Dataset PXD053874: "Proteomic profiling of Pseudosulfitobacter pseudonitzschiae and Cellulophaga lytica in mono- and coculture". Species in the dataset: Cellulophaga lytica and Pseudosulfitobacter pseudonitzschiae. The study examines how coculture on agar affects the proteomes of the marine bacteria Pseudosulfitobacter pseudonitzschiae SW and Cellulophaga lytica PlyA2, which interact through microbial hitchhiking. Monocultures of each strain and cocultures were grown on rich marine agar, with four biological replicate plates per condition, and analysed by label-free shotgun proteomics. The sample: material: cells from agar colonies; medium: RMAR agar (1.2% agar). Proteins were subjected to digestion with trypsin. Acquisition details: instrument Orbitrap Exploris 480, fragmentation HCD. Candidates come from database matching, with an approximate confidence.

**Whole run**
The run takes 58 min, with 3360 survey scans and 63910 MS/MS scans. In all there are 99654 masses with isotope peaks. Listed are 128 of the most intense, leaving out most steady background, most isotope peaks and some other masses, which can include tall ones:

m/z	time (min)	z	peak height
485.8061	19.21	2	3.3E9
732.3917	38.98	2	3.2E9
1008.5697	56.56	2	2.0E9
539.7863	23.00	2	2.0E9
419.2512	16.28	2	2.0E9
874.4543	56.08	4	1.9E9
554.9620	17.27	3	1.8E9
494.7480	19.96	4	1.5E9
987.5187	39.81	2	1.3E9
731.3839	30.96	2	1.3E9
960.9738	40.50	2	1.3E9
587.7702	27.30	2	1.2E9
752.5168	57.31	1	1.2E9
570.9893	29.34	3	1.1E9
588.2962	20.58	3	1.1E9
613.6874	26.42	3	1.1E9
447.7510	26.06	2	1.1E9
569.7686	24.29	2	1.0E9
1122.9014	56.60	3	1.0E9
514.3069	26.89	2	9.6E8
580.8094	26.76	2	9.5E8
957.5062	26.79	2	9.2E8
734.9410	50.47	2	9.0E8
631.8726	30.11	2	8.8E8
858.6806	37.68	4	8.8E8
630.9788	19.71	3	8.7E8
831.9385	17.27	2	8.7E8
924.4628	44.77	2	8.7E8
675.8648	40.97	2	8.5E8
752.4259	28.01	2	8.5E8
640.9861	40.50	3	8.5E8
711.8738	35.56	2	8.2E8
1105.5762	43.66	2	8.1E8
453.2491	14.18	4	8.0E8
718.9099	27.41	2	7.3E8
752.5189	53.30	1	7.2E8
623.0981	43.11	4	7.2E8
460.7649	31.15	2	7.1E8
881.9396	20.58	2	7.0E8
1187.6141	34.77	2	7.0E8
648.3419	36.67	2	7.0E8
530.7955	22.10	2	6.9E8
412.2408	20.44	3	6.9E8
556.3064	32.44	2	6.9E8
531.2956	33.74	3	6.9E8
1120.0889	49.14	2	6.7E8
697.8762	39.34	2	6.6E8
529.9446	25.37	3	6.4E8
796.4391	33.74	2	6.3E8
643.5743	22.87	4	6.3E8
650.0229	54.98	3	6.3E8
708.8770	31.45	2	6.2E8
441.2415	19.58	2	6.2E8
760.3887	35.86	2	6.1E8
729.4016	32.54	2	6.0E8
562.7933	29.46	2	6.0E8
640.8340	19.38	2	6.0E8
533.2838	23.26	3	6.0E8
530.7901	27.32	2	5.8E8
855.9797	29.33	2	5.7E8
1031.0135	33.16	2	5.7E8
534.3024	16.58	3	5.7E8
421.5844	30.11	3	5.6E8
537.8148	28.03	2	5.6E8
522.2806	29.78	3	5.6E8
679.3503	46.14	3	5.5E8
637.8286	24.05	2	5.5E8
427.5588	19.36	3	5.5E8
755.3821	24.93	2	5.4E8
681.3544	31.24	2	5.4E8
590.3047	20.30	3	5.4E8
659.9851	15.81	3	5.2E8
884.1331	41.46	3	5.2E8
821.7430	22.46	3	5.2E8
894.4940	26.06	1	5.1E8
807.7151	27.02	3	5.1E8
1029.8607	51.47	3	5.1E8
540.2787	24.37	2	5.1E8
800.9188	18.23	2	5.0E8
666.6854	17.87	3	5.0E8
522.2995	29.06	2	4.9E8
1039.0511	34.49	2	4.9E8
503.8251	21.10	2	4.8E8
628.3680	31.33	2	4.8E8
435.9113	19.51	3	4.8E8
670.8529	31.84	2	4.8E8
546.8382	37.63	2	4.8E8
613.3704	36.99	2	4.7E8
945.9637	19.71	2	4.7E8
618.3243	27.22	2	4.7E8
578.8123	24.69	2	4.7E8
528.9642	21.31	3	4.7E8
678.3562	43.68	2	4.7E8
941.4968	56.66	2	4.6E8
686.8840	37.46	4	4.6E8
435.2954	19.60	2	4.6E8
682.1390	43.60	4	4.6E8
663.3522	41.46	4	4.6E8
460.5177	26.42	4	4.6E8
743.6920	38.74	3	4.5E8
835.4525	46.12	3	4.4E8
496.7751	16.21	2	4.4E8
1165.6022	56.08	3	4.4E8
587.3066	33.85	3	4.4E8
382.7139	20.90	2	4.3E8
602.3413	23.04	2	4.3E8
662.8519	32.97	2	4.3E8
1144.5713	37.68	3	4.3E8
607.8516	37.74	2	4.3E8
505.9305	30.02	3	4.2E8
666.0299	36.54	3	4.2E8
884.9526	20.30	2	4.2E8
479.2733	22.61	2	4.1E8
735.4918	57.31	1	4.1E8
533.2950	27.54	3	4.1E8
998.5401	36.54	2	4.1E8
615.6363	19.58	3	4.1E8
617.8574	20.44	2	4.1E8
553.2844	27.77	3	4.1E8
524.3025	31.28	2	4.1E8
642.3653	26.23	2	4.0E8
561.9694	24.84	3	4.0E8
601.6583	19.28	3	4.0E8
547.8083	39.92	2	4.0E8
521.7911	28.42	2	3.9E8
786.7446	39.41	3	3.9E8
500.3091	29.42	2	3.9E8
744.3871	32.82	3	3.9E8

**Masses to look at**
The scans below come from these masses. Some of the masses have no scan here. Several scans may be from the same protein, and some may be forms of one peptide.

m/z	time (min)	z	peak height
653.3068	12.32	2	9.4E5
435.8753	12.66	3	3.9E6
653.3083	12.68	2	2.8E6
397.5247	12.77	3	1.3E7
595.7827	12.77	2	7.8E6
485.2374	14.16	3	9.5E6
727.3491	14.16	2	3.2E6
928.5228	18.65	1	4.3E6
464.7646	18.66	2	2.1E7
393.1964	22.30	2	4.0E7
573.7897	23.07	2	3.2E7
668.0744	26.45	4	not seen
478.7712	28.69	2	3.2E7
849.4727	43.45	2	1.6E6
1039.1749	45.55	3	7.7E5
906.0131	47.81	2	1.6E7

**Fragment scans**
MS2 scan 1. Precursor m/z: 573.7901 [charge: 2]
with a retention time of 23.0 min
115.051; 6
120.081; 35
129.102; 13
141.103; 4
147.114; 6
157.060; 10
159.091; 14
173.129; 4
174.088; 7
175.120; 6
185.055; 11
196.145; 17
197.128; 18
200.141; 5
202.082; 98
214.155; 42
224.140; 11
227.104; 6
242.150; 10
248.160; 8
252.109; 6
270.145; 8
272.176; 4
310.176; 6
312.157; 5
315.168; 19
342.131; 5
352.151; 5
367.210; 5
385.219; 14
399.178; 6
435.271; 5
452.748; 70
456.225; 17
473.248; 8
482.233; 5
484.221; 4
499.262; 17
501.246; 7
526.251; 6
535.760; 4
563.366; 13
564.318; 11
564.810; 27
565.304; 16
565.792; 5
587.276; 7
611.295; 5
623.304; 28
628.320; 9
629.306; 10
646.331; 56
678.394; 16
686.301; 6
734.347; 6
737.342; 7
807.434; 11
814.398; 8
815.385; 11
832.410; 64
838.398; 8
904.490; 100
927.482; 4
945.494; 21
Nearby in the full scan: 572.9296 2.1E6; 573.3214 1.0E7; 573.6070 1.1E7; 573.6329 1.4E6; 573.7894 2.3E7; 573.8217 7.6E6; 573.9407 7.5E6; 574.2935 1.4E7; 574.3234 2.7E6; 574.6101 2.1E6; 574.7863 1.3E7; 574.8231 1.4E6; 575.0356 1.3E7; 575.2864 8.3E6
Possible sequences: {"SNLWFNHTK": "confident"}
Peaks accounted for: 120.08: immonium F | 129.10: y1-H2O | 147.11: y1 | 159.09: immonium W | 174.09: a2 | 185.06: b2-NH3 | 202.08: b2 | 248.16: y2 | 252.11: internal NH | 315.17: b3 | 367.21: y3-H2O | 385.22: y3 | 399.18: internal FNH | 473.25: y7^2 | 482.23: y4-NH3 | 484.22: b4-NH3 | 499.26: y4 | 501.25: b4 | 628.32: y5-H2O | 629.31: y5-NH3 | 646.33: y5 | 814.40: y6-H2O | 815.39: y6-NH3 | 832.41: y6 | 927.48: y7-H2O | 945.49: y7
Probably mixed in: QLPEDKFLR/2 at m/z 573.32, with 175.12: y1 | 242.15: b2 | 435.27: y3 | 563.37: y4 | 678.39: y5 | 807.43: y6 | 904.49: y7

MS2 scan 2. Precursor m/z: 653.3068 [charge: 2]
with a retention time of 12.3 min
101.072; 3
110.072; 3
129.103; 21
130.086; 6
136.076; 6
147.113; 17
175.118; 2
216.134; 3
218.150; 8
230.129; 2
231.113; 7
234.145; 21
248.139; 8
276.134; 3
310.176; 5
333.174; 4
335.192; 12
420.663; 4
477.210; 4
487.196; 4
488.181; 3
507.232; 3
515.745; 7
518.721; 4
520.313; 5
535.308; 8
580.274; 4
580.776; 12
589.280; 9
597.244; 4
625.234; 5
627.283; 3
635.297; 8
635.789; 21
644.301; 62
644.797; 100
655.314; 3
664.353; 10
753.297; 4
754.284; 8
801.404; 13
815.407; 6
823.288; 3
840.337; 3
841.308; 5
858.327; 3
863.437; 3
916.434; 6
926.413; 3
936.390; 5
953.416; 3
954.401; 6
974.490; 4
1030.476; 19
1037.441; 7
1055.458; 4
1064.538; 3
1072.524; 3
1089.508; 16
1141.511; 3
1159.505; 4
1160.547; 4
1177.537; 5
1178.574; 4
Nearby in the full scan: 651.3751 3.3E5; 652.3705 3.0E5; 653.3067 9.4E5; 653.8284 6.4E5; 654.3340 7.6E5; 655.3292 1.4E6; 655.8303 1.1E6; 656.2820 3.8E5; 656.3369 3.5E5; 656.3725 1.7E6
Possible sequences: {"QFNDHESLTSK": "confident"}
Peaks accounted for: 101.07: a1 | 110.07: immonium H | 129.10: y1-H2O | 130.09: y1-NH3 | 147.11: y1 | 216.13: y2-H2O | 234.15: y2 | 248.14: a2 | 276.13: b2 | 335.19: y3 | 420.66: b7-H2O^2 | 477.21: b8-H2O^2 | 487.20: b4-H2O | 488.18: b4-NH3 | 507.23: y9-NH3^2 | 515.75: y9^2 | 535.31: y5 | 580.27: y10-H2O^2 | 580.78: y10-NH3^2 | 589.28: y10^2 | 625.23: b5-NH3 | 644.30: parent-H2O^2 | 644.80: parent-NH3^2 | 664.35: y6 | 753.30: b6-H2O | 754.28: b6-NH3 | 801.40: y7 | 840.34: b7-H2O | 841.31: b7-NH3 | 858.33: b7 | 916.43: y8 | 953.42: b8-H2O | 954.40: b8-NH3 | 1030.48: y9 | 1055.46: b9-NH3 | 1141.51: b10-H2O | 1159.51: b10 | 1177.54: y10

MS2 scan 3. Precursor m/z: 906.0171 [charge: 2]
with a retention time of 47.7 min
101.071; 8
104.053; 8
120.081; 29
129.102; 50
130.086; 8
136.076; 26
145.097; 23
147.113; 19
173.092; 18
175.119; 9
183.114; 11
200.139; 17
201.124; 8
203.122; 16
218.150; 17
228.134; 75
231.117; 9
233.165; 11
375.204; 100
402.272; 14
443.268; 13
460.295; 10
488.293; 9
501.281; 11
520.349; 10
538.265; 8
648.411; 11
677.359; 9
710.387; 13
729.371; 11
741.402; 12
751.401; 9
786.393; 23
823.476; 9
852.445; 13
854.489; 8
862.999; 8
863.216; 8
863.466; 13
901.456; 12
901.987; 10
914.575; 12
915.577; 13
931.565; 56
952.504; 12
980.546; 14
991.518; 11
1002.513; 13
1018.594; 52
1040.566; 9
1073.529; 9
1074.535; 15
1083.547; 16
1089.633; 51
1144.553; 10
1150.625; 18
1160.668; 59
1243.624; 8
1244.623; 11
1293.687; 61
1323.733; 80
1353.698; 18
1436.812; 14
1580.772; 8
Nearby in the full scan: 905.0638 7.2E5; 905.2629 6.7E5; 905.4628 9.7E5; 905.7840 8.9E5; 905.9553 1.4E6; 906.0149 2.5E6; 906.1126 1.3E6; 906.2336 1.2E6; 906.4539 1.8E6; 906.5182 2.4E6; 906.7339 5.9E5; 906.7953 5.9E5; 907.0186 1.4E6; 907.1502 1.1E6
Possible sequences: {"LNFIYAASPSVQLFLK": "probable"}
Peaks accounted for: 101.07: immonium Q | 120.08: immonium F | 129.10: y1-H2O | 130.09: y1-NH3 | 136.08: immonium Y | 147.11: y1 | 200.14: a2 | 228.13: b2 | 375.20: b3 | 520.35: y4 | 538.27: internal NFIY | 648.41: y5 | 931.57: y8 | 1018.59: y9 | 1089.63: y10 | 1160.67: y11 | 1323.73: y12 | 1436.81: y13
Probably mixed in: TLNYIKDVVANMPTDWLNLTTHR/3 at m/z 905.81, with 175.12: y1 | 741.40: y6 | 854.49: y7 | 1040.57: y8 | 1353.70: y11

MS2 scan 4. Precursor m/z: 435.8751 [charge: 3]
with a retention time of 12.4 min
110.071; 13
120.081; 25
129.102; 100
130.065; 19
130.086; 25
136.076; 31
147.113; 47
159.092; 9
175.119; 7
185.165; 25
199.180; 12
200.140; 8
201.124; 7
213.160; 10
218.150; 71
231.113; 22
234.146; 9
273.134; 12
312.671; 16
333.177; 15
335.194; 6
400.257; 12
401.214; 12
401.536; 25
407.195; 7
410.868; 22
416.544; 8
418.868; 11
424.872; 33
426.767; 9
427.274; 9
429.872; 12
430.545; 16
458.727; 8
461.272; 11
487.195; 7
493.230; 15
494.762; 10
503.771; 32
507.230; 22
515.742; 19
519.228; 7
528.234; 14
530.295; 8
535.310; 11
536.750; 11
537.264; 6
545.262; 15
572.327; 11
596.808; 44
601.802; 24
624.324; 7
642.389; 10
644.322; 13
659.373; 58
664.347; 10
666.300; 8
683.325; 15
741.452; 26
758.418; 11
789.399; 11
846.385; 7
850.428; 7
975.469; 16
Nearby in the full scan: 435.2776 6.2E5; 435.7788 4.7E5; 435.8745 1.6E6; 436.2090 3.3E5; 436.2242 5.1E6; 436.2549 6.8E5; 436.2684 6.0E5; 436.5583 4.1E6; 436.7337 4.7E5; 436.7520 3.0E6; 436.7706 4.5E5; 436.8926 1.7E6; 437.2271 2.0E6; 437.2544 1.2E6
The same neutral mass as scan 2, at another charge and at about the same time. The peaks in common include scan 2's y1, y2, y3, y5, y6 and y9^2.
Possible sequences: {"QFNDHESLTSK": "confident"}
Peaks accounted for: 110.07: immonium H | 120.08: immonium F | 129.10: y1-H2O | 130.09: y1-NH3 | 147.11: y1 | 159.09: y3-H2O^2 | 234.15: y2 | 335.19: y3 | 401.21: y7^2 | 429.87: parent-H2O^3 | 458.73: y8^2 | 487.20: b4-H2O | 507.23: y9-NH3^2 | 515.74: y9^2 | 528.23: b9-NH3^2 | 535.31: y5 | 664.35: y6

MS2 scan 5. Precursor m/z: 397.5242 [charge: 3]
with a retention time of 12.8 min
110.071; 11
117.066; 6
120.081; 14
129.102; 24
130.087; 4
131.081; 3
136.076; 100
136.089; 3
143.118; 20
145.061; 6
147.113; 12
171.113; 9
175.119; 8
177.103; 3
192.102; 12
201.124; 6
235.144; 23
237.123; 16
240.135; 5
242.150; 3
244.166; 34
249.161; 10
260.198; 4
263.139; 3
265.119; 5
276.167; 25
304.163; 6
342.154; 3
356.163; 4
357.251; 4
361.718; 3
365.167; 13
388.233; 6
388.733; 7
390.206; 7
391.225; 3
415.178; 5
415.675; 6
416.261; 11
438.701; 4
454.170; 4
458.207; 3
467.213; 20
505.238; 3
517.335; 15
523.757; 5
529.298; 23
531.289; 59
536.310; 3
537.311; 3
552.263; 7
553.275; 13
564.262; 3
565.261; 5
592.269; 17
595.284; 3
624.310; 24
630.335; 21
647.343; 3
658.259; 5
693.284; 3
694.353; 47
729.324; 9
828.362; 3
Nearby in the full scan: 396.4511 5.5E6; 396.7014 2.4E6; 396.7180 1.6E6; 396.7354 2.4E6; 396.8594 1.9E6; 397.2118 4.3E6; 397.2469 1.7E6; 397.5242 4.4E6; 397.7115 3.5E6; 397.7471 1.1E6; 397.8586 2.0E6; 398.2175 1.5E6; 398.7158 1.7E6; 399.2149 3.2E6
Possible sequences: {"SGIGFHSNDTR": "confident"}
Peaks accounted for: 110.07: immonium H | 117.07: a2 | 120.08: immonium F | 145.06: b2 | 175.12: y1 | 240.14: b3-H2O | 276.17: y2 | 342.15: internal GFH | 356.16: y6-H2O^2 | 365.17: y6^2 | 438.70: y7^2 | 454.17: internal HSND | 458.21: b9^2 | 467.21: y8^2 | 505.24: y4 | 523.76: y9^2 | 552.26: y10^2 | 592.27: y5 | 729.32: y6

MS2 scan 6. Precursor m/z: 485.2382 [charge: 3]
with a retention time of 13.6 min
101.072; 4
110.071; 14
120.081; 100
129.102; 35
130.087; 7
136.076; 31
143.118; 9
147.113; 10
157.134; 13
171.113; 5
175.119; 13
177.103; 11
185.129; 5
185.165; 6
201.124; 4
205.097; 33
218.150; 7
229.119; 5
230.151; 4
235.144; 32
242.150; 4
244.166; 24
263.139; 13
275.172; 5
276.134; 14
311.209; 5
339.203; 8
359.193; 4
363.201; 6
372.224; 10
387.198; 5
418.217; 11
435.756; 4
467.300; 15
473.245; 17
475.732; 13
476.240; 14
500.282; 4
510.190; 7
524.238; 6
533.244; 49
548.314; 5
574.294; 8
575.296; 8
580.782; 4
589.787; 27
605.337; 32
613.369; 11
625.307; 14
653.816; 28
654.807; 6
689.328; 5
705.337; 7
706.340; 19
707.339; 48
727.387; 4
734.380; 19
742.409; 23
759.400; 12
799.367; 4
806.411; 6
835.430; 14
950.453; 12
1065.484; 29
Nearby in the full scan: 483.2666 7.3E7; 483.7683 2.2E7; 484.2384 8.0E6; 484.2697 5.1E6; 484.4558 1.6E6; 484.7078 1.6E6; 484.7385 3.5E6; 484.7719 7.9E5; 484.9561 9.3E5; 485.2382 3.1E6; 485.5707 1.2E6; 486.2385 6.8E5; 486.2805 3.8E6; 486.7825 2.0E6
Possible sequences: {"FGAIDDTEGGKTSR": "confident"}
Peaks accounted for: 120.08: immonium F | 157.13: internal AI-CO | 175.12: y1 | 177.10: a2 | 185.13: internal AI | 201.12: internal ID-CO | 205.10: b2 | 229.12: internal ID | 230.15: internal KT | 242.15: internal GAI | 276.13: b3 | 363.20: y3 | 418.22: y8^2 | 475.73: y9^2 | 524.24: y10-H2O^2 | 533.24: y10^2 | 548.31: y5 | 580.78: y11-H2O^2 | 589.79: y11^2 | 605.34: y6 | 625.31: y12^2 | 653.82: y13^2 | 734.38: y7 | 835.43: y8 | 950.45: y9 | 1065.48: y10

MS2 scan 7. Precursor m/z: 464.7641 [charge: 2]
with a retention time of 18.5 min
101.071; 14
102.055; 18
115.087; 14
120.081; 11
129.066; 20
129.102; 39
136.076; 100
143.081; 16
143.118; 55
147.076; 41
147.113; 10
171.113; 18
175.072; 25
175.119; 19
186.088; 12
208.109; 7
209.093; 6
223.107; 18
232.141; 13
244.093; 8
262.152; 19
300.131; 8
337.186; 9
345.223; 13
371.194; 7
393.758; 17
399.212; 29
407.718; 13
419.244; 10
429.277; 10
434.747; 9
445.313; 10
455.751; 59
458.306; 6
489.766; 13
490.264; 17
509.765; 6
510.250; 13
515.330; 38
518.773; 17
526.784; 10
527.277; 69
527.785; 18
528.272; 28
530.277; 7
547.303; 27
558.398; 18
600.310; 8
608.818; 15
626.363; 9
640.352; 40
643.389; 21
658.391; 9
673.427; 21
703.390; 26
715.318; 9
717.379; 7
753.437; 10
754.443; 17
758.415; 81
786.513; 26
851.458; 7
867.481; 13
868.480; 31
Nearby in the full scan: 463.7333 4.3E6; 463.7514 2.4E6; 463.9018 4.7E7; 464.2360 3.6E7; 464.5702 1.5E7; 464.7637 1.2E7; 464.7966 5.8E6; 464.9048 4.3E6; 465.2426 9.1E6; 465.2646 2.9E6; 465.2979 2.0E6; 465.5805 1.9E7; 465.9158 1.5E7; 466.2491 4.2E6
Possible sequences: {"AVDQGLIGR": "confident"}
Peaks accounted for: 101.07: immonium Q | 143.12: a2 | 171.11: b2 | 175.12: y1 | 232.14: y2 | 345.22: y3 | 371.19: y7-NH3^2 | 458.31: y4 | 515.33: y5 | 626.36: y6-NH3 | 643.39: y6 | 758.42: y7
Probably mixed in: SSYGQNLLQHSR/3 at m/z 463.90, with 175.07: b2 | 262.15: y2 | 399.21: y3 | 640.35: y5 | 753.44: y6 | 867.48: y7

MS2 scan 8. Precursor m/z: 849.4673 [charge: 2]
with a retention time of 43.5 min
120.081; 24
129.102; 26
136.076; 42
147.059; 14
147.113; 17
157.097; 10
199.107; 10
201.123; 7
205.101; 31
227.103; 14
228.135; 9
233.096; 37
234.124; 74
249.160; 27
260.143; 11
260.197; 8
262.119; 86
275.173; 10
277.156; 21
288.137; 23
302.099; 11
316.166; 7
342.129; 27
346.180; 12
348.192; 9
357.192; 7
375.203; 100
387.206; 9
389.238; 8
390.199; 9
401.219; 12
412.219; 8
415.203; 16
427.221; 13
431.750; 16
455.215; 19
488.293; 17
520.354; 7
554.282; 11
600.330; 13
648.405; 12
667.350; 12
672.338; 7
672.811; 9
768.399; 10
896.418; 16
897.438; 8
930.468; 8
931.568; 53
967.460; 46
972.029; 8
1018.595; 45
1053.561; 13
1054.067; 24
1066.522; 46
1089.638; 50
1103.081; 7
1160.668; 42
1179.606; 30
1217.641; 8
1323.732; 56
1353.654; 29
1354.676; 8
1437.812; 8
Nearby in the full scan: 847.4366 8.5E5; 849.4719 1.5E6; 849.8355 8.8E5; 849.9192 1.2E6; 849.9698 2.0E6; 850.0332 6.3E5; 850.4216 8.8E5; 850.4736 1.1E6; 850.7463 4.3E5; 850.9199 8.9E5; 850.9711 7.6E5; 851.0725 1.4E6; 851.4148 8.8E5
Compared with scan 3, this peptide measures about 113.10 Da lighter. Recurring here: scan 3's y1, y4, y5, y8, y9, y10, y11 and y12.
Possible sequences: {"NFIYAASPSVQLFLK": "confident"}
Peaks accounted for: 120.08: immonium F | 129.10: y1-H2O | 136.08: immonium Y | 147.11: y1 | 228.14: internal VQ | 234.12: a2 | 249.16: internal IY-CO | 260.20: y2 | 262.12: b2 | 277.16: internal IY | 348.19: internal IYA | 357.19: b3-H2O | 375.20: b3 | 412.22: internal PSVQ | 520.35: y4 | 648.41: y5 | 931.57: y8 | 1018.60: y9 | 1089.64: y10 | 1160.67: y11 | 1323.73: y12

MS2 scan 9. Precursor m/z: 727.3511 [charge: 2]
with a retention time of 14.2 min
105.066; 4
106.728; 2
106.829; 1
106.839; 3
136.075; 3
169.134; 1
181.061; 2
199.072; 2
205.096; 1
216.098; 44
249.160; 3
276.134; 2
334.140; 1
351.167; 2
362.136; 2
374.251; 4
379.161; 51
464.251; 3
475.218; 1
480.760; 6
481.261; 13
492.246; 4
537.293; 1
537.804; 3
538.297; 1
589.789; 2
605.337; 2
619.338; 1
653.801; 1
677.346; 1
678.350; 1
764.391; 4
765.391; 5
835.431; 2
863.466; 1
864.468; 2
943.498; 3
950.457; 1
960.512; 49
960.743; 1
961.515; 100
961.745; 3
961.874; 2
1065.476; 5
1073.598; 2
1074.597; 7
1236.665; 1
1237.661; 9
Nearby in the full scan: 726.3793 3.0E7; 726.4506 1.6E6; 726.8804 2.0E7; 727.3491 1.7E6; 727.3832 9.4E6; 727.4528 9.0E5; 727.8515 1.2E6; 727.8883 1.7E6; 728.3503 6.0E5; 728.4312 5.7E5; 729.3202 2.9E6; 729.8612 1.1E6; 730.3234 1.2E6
The same neutral mass as scan 6, at another charge. Recurring here: that scan's b2, b3, y6, y8, y9, y10 and y11^2.
Possible sequences: {"FGAIDDTEGGKTSR": "probable"}
Peaks accounted for: 205.10: b2 | 276.13: b3 | 589.79: y11^2 | 605.34: y6 | 835.43: y8 | 950.46: y9 | 1065.48: y10
Probably mixed in: SQYIPVSSTDKAR/2 at m/z 726.38, with 216.10: b2 | 374.25: y3 | 379.16: b3 | 492.25: b4 | 764.39: y7 | 960.51: y9 | 1073.60: y10 | 1236.67: y11

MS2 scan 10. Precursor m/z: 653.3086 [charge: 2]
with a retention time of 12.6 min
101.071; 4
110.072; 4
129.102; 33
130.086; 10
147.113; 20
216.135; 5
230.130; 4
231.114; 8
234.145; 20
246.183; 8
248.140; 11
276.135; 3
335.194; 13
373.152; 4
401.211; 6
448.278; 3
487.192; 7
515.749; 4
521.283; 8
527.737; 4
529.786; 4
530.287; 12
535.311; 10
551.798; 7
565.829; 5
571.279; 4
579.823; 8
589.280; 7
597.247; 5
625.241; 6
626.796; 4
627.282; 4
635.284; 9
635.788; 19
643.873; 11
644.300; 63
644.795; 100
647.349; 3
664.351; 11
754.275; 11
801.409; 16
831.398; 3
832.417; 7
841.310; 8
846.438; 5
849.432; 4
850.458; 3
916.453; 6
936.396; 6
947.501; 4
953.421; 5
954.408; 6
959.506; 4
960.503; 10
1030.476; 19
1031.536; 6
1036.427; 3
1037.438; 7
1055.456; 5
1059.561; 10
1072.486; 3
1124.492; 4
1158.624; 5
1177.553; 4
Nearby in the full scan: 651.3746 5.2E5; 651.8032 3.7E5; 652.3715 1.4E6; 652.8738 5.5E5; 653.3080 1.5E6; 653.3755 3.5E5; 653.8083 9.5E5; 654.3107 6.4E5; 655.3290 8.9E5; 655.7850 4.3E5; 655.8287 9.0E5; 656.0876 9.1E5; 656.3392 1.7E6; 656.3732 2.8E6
Same neutral mass as scan 4, at another charge and at about the same time. Recurring here: that scan's y1, y2, y3, y5, y6, y7^2 and y9^2.
Possible sequences: {"QFNDHESLTSK": "confident"}
Peaks accounted for: 101.07: a1 | 110.07: immonium H | 129.10: y1-H2O | 130.09: y1-NH3 | 147.11: y1 | 216.14: y2-H2O | 234.15: y2 | 248.14: a2 | 276.14: b2 | 335.19: y3 | 373.15: b3-NH3 | 401.21: y7^2 | 448.28: y4 | 487.19: b4-H2O | 515.75: y9^2 | 527.74: b9-H2O^2 | 535.31: y5 | 589.28: y10^2 | 625.24: b5-NH3 | 644.30: parent-H2O^2 | 644.80: parent-NH3^2 | 664.35: y6 | 754.28: b6-NH3 | 801.41: y7 | 841.31: b7-NH3 | 916.45: y8 | 953.42: b8-H2O | 954.41: b8-NH3 | 1030.48: y9 | 1055.46: b9-NH3 | 1072.49: b9 | 1177.55: y10

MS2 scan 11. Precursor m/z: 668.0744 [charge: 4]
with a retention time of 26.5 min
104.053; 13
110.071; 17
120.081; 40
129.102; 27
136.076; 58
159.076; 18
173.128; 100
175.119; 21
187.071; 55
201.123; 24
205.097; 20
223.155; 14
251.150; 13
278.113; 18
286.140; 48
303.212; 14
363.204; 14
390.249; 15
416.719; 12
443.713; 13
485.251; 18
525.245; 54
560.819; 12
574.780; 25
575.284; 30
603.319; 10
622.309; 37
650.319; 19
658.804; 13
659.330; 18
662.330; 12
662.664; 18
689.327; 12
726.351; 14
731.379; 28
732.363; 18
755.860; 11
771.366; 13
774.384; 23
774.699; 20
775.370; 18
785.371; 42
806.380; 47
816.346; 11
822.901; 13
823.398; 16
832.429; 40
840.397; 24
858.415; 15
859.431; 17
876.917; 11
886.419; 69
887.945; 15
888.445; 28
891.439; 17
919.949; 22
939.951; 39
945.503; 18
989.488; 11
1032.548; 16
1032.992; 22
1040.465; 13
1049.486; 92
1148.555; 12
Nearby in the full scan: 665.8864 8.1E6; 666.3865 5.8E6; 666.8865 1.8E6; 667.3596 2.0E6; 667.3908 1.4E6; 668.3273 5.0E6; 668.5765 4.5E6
Possible sequences: {"SIFGAESVYAHNYHFNKDNSQLK": "probable"}
Peaks accounted for: 110.07: immonium H | 120.08: immonium F | 129.10: y1-H2O | 136.08: immonium Y | 173.13: a2 | 201.12: b2 | 774.70: y20^3 | 822.90: y13^2 | 823.40: y13^2 isotope | 858.42: y14^2 | 939.95: y15^2 | 989.49: y16^2 | 1032.99: y17^2

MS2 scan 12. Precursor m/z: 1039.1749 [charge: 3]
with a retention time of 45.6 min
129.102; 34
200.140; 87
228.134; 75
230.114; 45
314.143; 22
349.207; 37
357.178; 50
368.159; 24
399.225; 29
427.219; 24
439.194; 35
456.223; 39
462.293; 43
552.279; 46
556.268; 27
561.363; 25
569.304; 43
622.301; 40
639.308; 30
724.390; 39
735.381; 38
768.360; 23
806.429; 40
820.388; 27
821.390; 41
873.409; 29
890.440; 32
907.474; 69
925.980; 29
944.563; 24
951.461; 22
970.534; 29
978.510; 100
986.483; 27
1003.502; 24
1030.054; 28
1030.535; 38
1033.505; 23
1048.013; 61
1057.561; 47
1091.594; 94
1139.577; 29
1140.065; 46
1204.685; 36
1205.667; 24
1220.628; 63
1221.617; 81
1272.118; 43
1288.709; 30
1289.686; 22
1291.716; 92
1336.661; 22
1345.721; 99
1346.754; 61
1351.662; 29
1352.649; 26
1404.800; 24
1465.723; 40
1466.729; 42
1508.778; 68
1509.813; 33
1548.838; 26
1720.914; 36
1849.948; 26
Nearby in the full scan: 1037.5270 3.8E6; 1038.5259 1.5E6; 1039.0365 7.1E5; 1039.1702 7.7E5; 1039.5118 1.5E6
Possible sequences: {"QTTLETYALGDIDEVNMYSFVNATYKK isolated at M+1": "probable"}
Peaks accounted for: 129.10: y1-H2O | 230.11: b2 | 427.22: b4-NH3 | 556.27: b5-NH3 | 724.39: y6 | 806.43: y7-NH3 | 820.39: b7-NH3 | 821.39: b7-NH3 isotope | 890.44: b8-H2O | 970.53: y8 | 1003.50: b9-H2O | 1057.56: y9 | 1139.58: y20^2 | 1220.63: y10 | 1351.66: y11 | 1465.72: y12 | 1466.73: y12 isotope

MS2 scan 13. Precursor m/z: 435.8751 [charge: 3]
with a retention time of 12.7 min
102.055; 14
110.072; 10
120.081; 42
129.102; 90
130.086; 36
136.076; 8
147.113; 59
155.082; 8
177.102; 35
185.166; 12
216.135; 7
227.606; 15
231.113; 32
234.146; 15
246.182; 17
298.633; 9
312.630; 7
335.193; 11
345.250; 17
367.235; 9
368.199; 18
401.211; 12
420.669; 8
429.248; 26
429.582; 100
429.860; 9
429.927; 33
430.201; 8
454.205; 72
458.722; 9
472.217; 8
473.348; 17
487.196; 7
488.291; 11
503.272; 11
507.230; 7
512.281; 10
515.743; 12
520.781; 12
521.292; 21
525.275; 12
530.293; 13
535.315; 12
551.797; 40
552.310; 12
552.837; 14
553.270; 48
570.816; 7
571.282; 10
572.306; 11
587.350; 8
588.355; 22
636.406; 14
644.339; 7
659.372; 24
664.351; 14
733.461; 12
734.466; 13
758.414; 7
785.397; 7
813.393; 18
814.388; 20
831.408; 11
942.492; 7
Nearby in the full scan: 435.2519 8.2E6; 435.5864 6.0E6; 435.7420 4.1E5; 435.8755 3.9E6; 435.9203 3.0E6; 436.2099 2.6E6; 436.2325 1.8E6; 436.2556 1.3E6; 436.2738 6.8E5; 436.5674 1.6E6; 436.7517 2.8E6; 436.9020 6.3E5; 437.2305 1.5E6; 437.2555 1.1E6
Same precursor as scan 4 and at about the same time. The peaks in common include that scan's y1, y2, y3, y5, y6, y7^2, y8^2 and y9^2.
Possible sequences: {"QFNDHESLTSK": "confident"}
Peaks accounted for: 102.06: immonium E | 110.07: immonium H | 120.08: immonium F | 129.10: y1-H2O | 130.09: y1-NH3 | 147.11: y1 | 216.14: y2-H2O | 234.15: y2 | 312.63: b5-H2O^2 | 335.19: y3 | 401.21: y7^2 | 420.67: b7-H2O^2 | 430.20: parent-NH3^3 | 458.72: y8^2 | 487.20: b4-H2O | 507.23: y9-NH3^2 | 515.74: y9^2 | 535.32: y5 | 664.35: y6

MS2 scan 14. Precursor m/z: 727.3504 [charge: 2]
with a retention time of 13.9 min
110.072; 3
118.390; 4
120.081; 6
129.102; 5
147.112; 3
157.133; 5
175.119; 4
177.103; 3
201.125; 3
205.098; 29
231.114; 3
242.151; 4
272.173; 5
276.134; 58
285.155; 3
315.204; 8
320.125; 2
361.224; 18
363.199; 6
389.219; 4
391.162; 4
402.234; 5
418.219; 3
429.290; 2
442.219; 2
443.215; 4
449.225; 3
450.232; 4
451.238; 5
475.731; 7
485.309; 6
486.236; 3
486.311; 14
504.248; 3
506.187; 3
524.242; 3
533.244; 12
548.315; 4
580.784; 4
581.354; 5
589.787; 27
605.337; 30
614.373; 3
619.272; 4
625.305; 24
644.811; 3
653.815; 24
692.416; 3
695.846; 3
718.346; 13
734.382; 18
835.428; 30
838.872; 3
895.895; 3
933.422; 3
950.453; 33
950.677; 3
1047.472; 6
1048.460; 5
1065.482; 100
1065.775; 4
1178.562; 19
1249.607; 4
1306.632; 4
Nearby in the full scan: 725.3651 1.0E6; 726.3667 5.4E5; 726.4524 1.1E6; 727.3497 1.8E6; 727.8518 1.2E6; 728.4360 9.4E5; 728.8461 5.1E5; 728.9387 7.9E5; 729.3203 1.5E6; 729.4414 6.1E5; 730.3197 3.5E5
Same precursor as scan 9 and at about the same time. Shared peaks include scan 9's b2, b3, y6, y8, y9, y10 and y11^2.
Possible sequences: {"FGAIDDTEGGKTSR": "confident"}
Peaks accounted for: 120.08: immonium F | 175.12: y1 | 177.10: a2 | 205.10: b2 | 242.15: internal GAI | 276.13: b3 | 361.22: a4 | 363.20: y3 | 389.22: b4 | 418.22: y8^2 | 475.73: y9^2 | 486.24: b5-H2O | 504.25: b5 | 524.24: y10-H2O^2 | 533.24: y10^2 | 548.32: y5 | 580.78: y11-H2O^2 | 589.79: y11^2 | 605.34: y6 | 619.27: b6 | 625.31: y12^2 | 644.81: y13-H2O^2 | 653.82: y13^2 | 718.35: parent-H2O^2 | 734.38: y7 | 835.43: y8 | 933.42: y9-NH3 | 950.45: y9 | 1047.47: y10-H2O | 1048.46: y10-NH3 | 1065.48: y10 | 1178.56: y11 | 1249.61: y12 | 1306.63: y13

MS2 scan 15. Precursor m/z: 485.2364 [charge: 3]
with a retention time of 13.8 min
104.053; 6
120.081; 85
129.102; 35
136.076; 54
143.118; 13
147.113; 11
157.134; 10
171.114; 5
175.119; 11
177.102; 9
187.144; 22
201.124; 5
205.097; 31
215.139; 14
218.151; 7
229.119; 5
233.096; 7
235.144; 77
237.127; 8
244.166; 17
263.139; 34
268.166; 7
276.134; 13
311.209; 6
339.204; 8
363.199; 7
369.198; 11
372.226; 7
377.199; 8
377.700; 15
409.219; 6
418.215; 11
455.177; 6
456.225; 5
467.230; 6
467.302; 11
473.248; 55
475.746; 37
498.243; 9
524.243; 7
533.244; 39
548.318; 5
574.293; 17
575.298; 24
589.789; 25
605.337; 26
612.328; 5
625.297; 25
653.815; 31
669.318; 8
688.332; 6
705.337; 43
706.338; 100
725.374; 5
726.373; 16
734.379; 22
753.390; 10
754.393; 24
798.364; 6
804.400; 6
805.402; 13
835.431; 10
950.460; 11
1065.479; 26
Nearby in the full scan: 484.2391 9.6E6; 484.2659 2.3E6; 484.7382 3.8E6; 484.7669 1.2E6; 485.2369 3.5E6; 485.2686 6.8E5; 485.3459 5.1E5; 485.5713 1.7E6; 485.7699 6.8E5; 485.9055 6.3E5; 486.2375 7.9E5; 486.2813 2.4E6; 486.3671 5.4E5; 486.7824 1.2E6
The same neutral mass as scan 9, at another charge and at about the same time. Shared peaks include that scan's b2, b3, y6, y8, y9, y10 and y11^2.
Possible sequences: {"FGAIDDTEGGKTSR": "confident"}
Peaks accounted for: 120.08: immonium F | 175.12: y1 | 177.10: a2 | 205.10: b2 | 276.13: b3 | 363.20: y3 | 418.22: y8^2 | 524.24: y10-H2O^2 | 533.24: y10^2 | 548.32: y5 | 589.79: y11^2 | 605.34: y6 | 625.30: y12^2 | 653.82: y13^2 | 734.38: y7 | 835.43: y8 | 950.46: y9 | 1065.48: y10
Probably mixed in: YVMTPGSGR/2 at m/z 484.24, with 263.14: b2 | 473.25: y5 | 574.29: y6 | 705.34: y7 | 804.40: y8

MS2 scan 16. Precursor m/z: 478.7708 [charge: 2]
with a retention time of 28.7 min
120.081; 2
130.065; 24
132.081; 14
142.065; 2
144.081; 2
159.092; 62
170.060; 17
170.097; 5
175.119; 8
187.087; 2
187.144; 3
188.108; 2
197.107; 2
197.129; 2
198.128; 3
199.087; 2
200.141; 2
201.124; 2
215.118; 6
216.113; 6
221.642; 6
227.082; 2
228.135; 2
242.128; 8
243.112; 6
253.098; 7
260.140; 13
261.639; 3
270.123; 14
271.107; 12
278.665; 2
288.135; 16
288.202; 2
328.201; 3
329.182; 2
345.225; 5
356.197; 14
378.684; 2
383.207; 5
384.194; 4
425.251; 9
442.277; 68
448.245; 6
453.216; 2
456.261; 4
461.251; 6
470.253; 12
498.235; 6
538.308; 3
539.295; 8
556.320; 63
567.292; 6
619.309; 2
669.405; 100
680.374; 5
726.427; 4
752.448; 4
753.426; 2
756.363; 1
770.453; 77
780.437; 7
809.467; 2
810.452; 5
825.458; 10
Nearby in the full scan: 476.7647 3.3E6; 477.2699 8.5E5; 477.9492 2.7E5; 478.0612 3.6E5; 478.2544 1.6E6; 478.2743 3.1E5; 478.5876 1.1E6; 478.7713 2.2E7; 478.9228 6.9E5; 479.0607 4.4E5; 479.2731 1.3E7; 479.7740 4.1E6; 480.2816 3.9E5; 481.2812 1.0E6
Possible sequences: {"WTINPGLR": "confident"}
Peaks accounted for: 159.09: immonium W | 175.12: y1 | 200.14: internal IN-CO | 221.64: y4^2 | 228.14: internal IN | 260.14: a2 | 270.12: b2-H2O | 278.67: y5^2 | 288.14: b2 | 288.20: y2 | 328.20: y3-NH3 | 329.18: internal TIN | 345.23: y3 | 383.21: b3-H2O | 425.25: y4-NH3 | 442.28: y4 | 470.25: parent-NH3^2 | 498.24: b4-NH3 | 539.30: y5-NH3 | 556.32: y5 | 669.41: y6 | 752.45: y7-H2O | 753.43: y7-NH3 | 770.45: y7

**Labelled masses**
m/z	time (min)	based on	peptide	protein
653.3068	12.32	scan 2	QFNDHESLTSK	TonB-dependent receptor (F0RDY8)
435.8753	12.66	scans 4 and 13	QFNDHESLTSK	TonB-dependent receptor (F0RDY8)
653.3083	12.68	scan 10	QFNDHESLTSK	TonB-dependent receptor (F0RDY8)
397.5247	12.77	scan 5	SGIGFHSNDTR	TonB-dependent receptor (F0RDY8)
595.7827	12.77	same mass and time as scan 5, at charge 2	SGIGFHSNDTR	TonB-dependent receptor (F0RDY8)
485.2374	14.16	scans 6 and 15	FGAIDDTEGGKTSR	TonB-dependent receptor (F0RDY8)
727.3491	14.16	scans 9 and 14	FGAIDDTEGGKTSR	TonB-dependent receptor (F0RDY8)
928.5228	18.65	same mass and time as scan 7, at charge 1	AVDQGLIGR	TonB-dependent receptor (F0RDY8)
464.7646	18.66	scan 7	AVDQGLIGR	TonB-dependent receptor (F0RDY8)
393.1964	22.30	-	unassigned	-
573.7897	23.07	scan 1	SNLWFNHTK	TonB-dependent receptor (F0RDY8)
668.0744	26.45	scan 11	SIFGAESVYAHNYHFNKDNSQLK	TonB-dependent receptor (F0RDY8)
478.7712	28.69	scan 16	WTINPGLR	TonB-dependent receptor (F0RDY8)
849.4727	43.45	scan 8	NFIYAASPSVQLFLK	TonB-dependent receptor (F0RDY8)
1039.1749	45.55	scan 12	QTTLETYALGDIDEVNMYSFVNATYKK isolated at M+1	TonB-dependent receptor (F0RDY8)
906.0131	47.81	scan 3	LNFIYAASPSVQLFLK	TonB-dependent receptor (F0RDY8)

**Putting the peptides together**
- Scans 1, 2, 3, 4, 5, 6, 7, 8, 9, 10, 11, 12, 13, 14, 15 and 16: 10 peptides of TonB-dependent receptor (Celly_3126, F0RDY8). These scans cover residues 318-360, 394-416, 440-466, 469-476 and 506-532 of its 743 residues.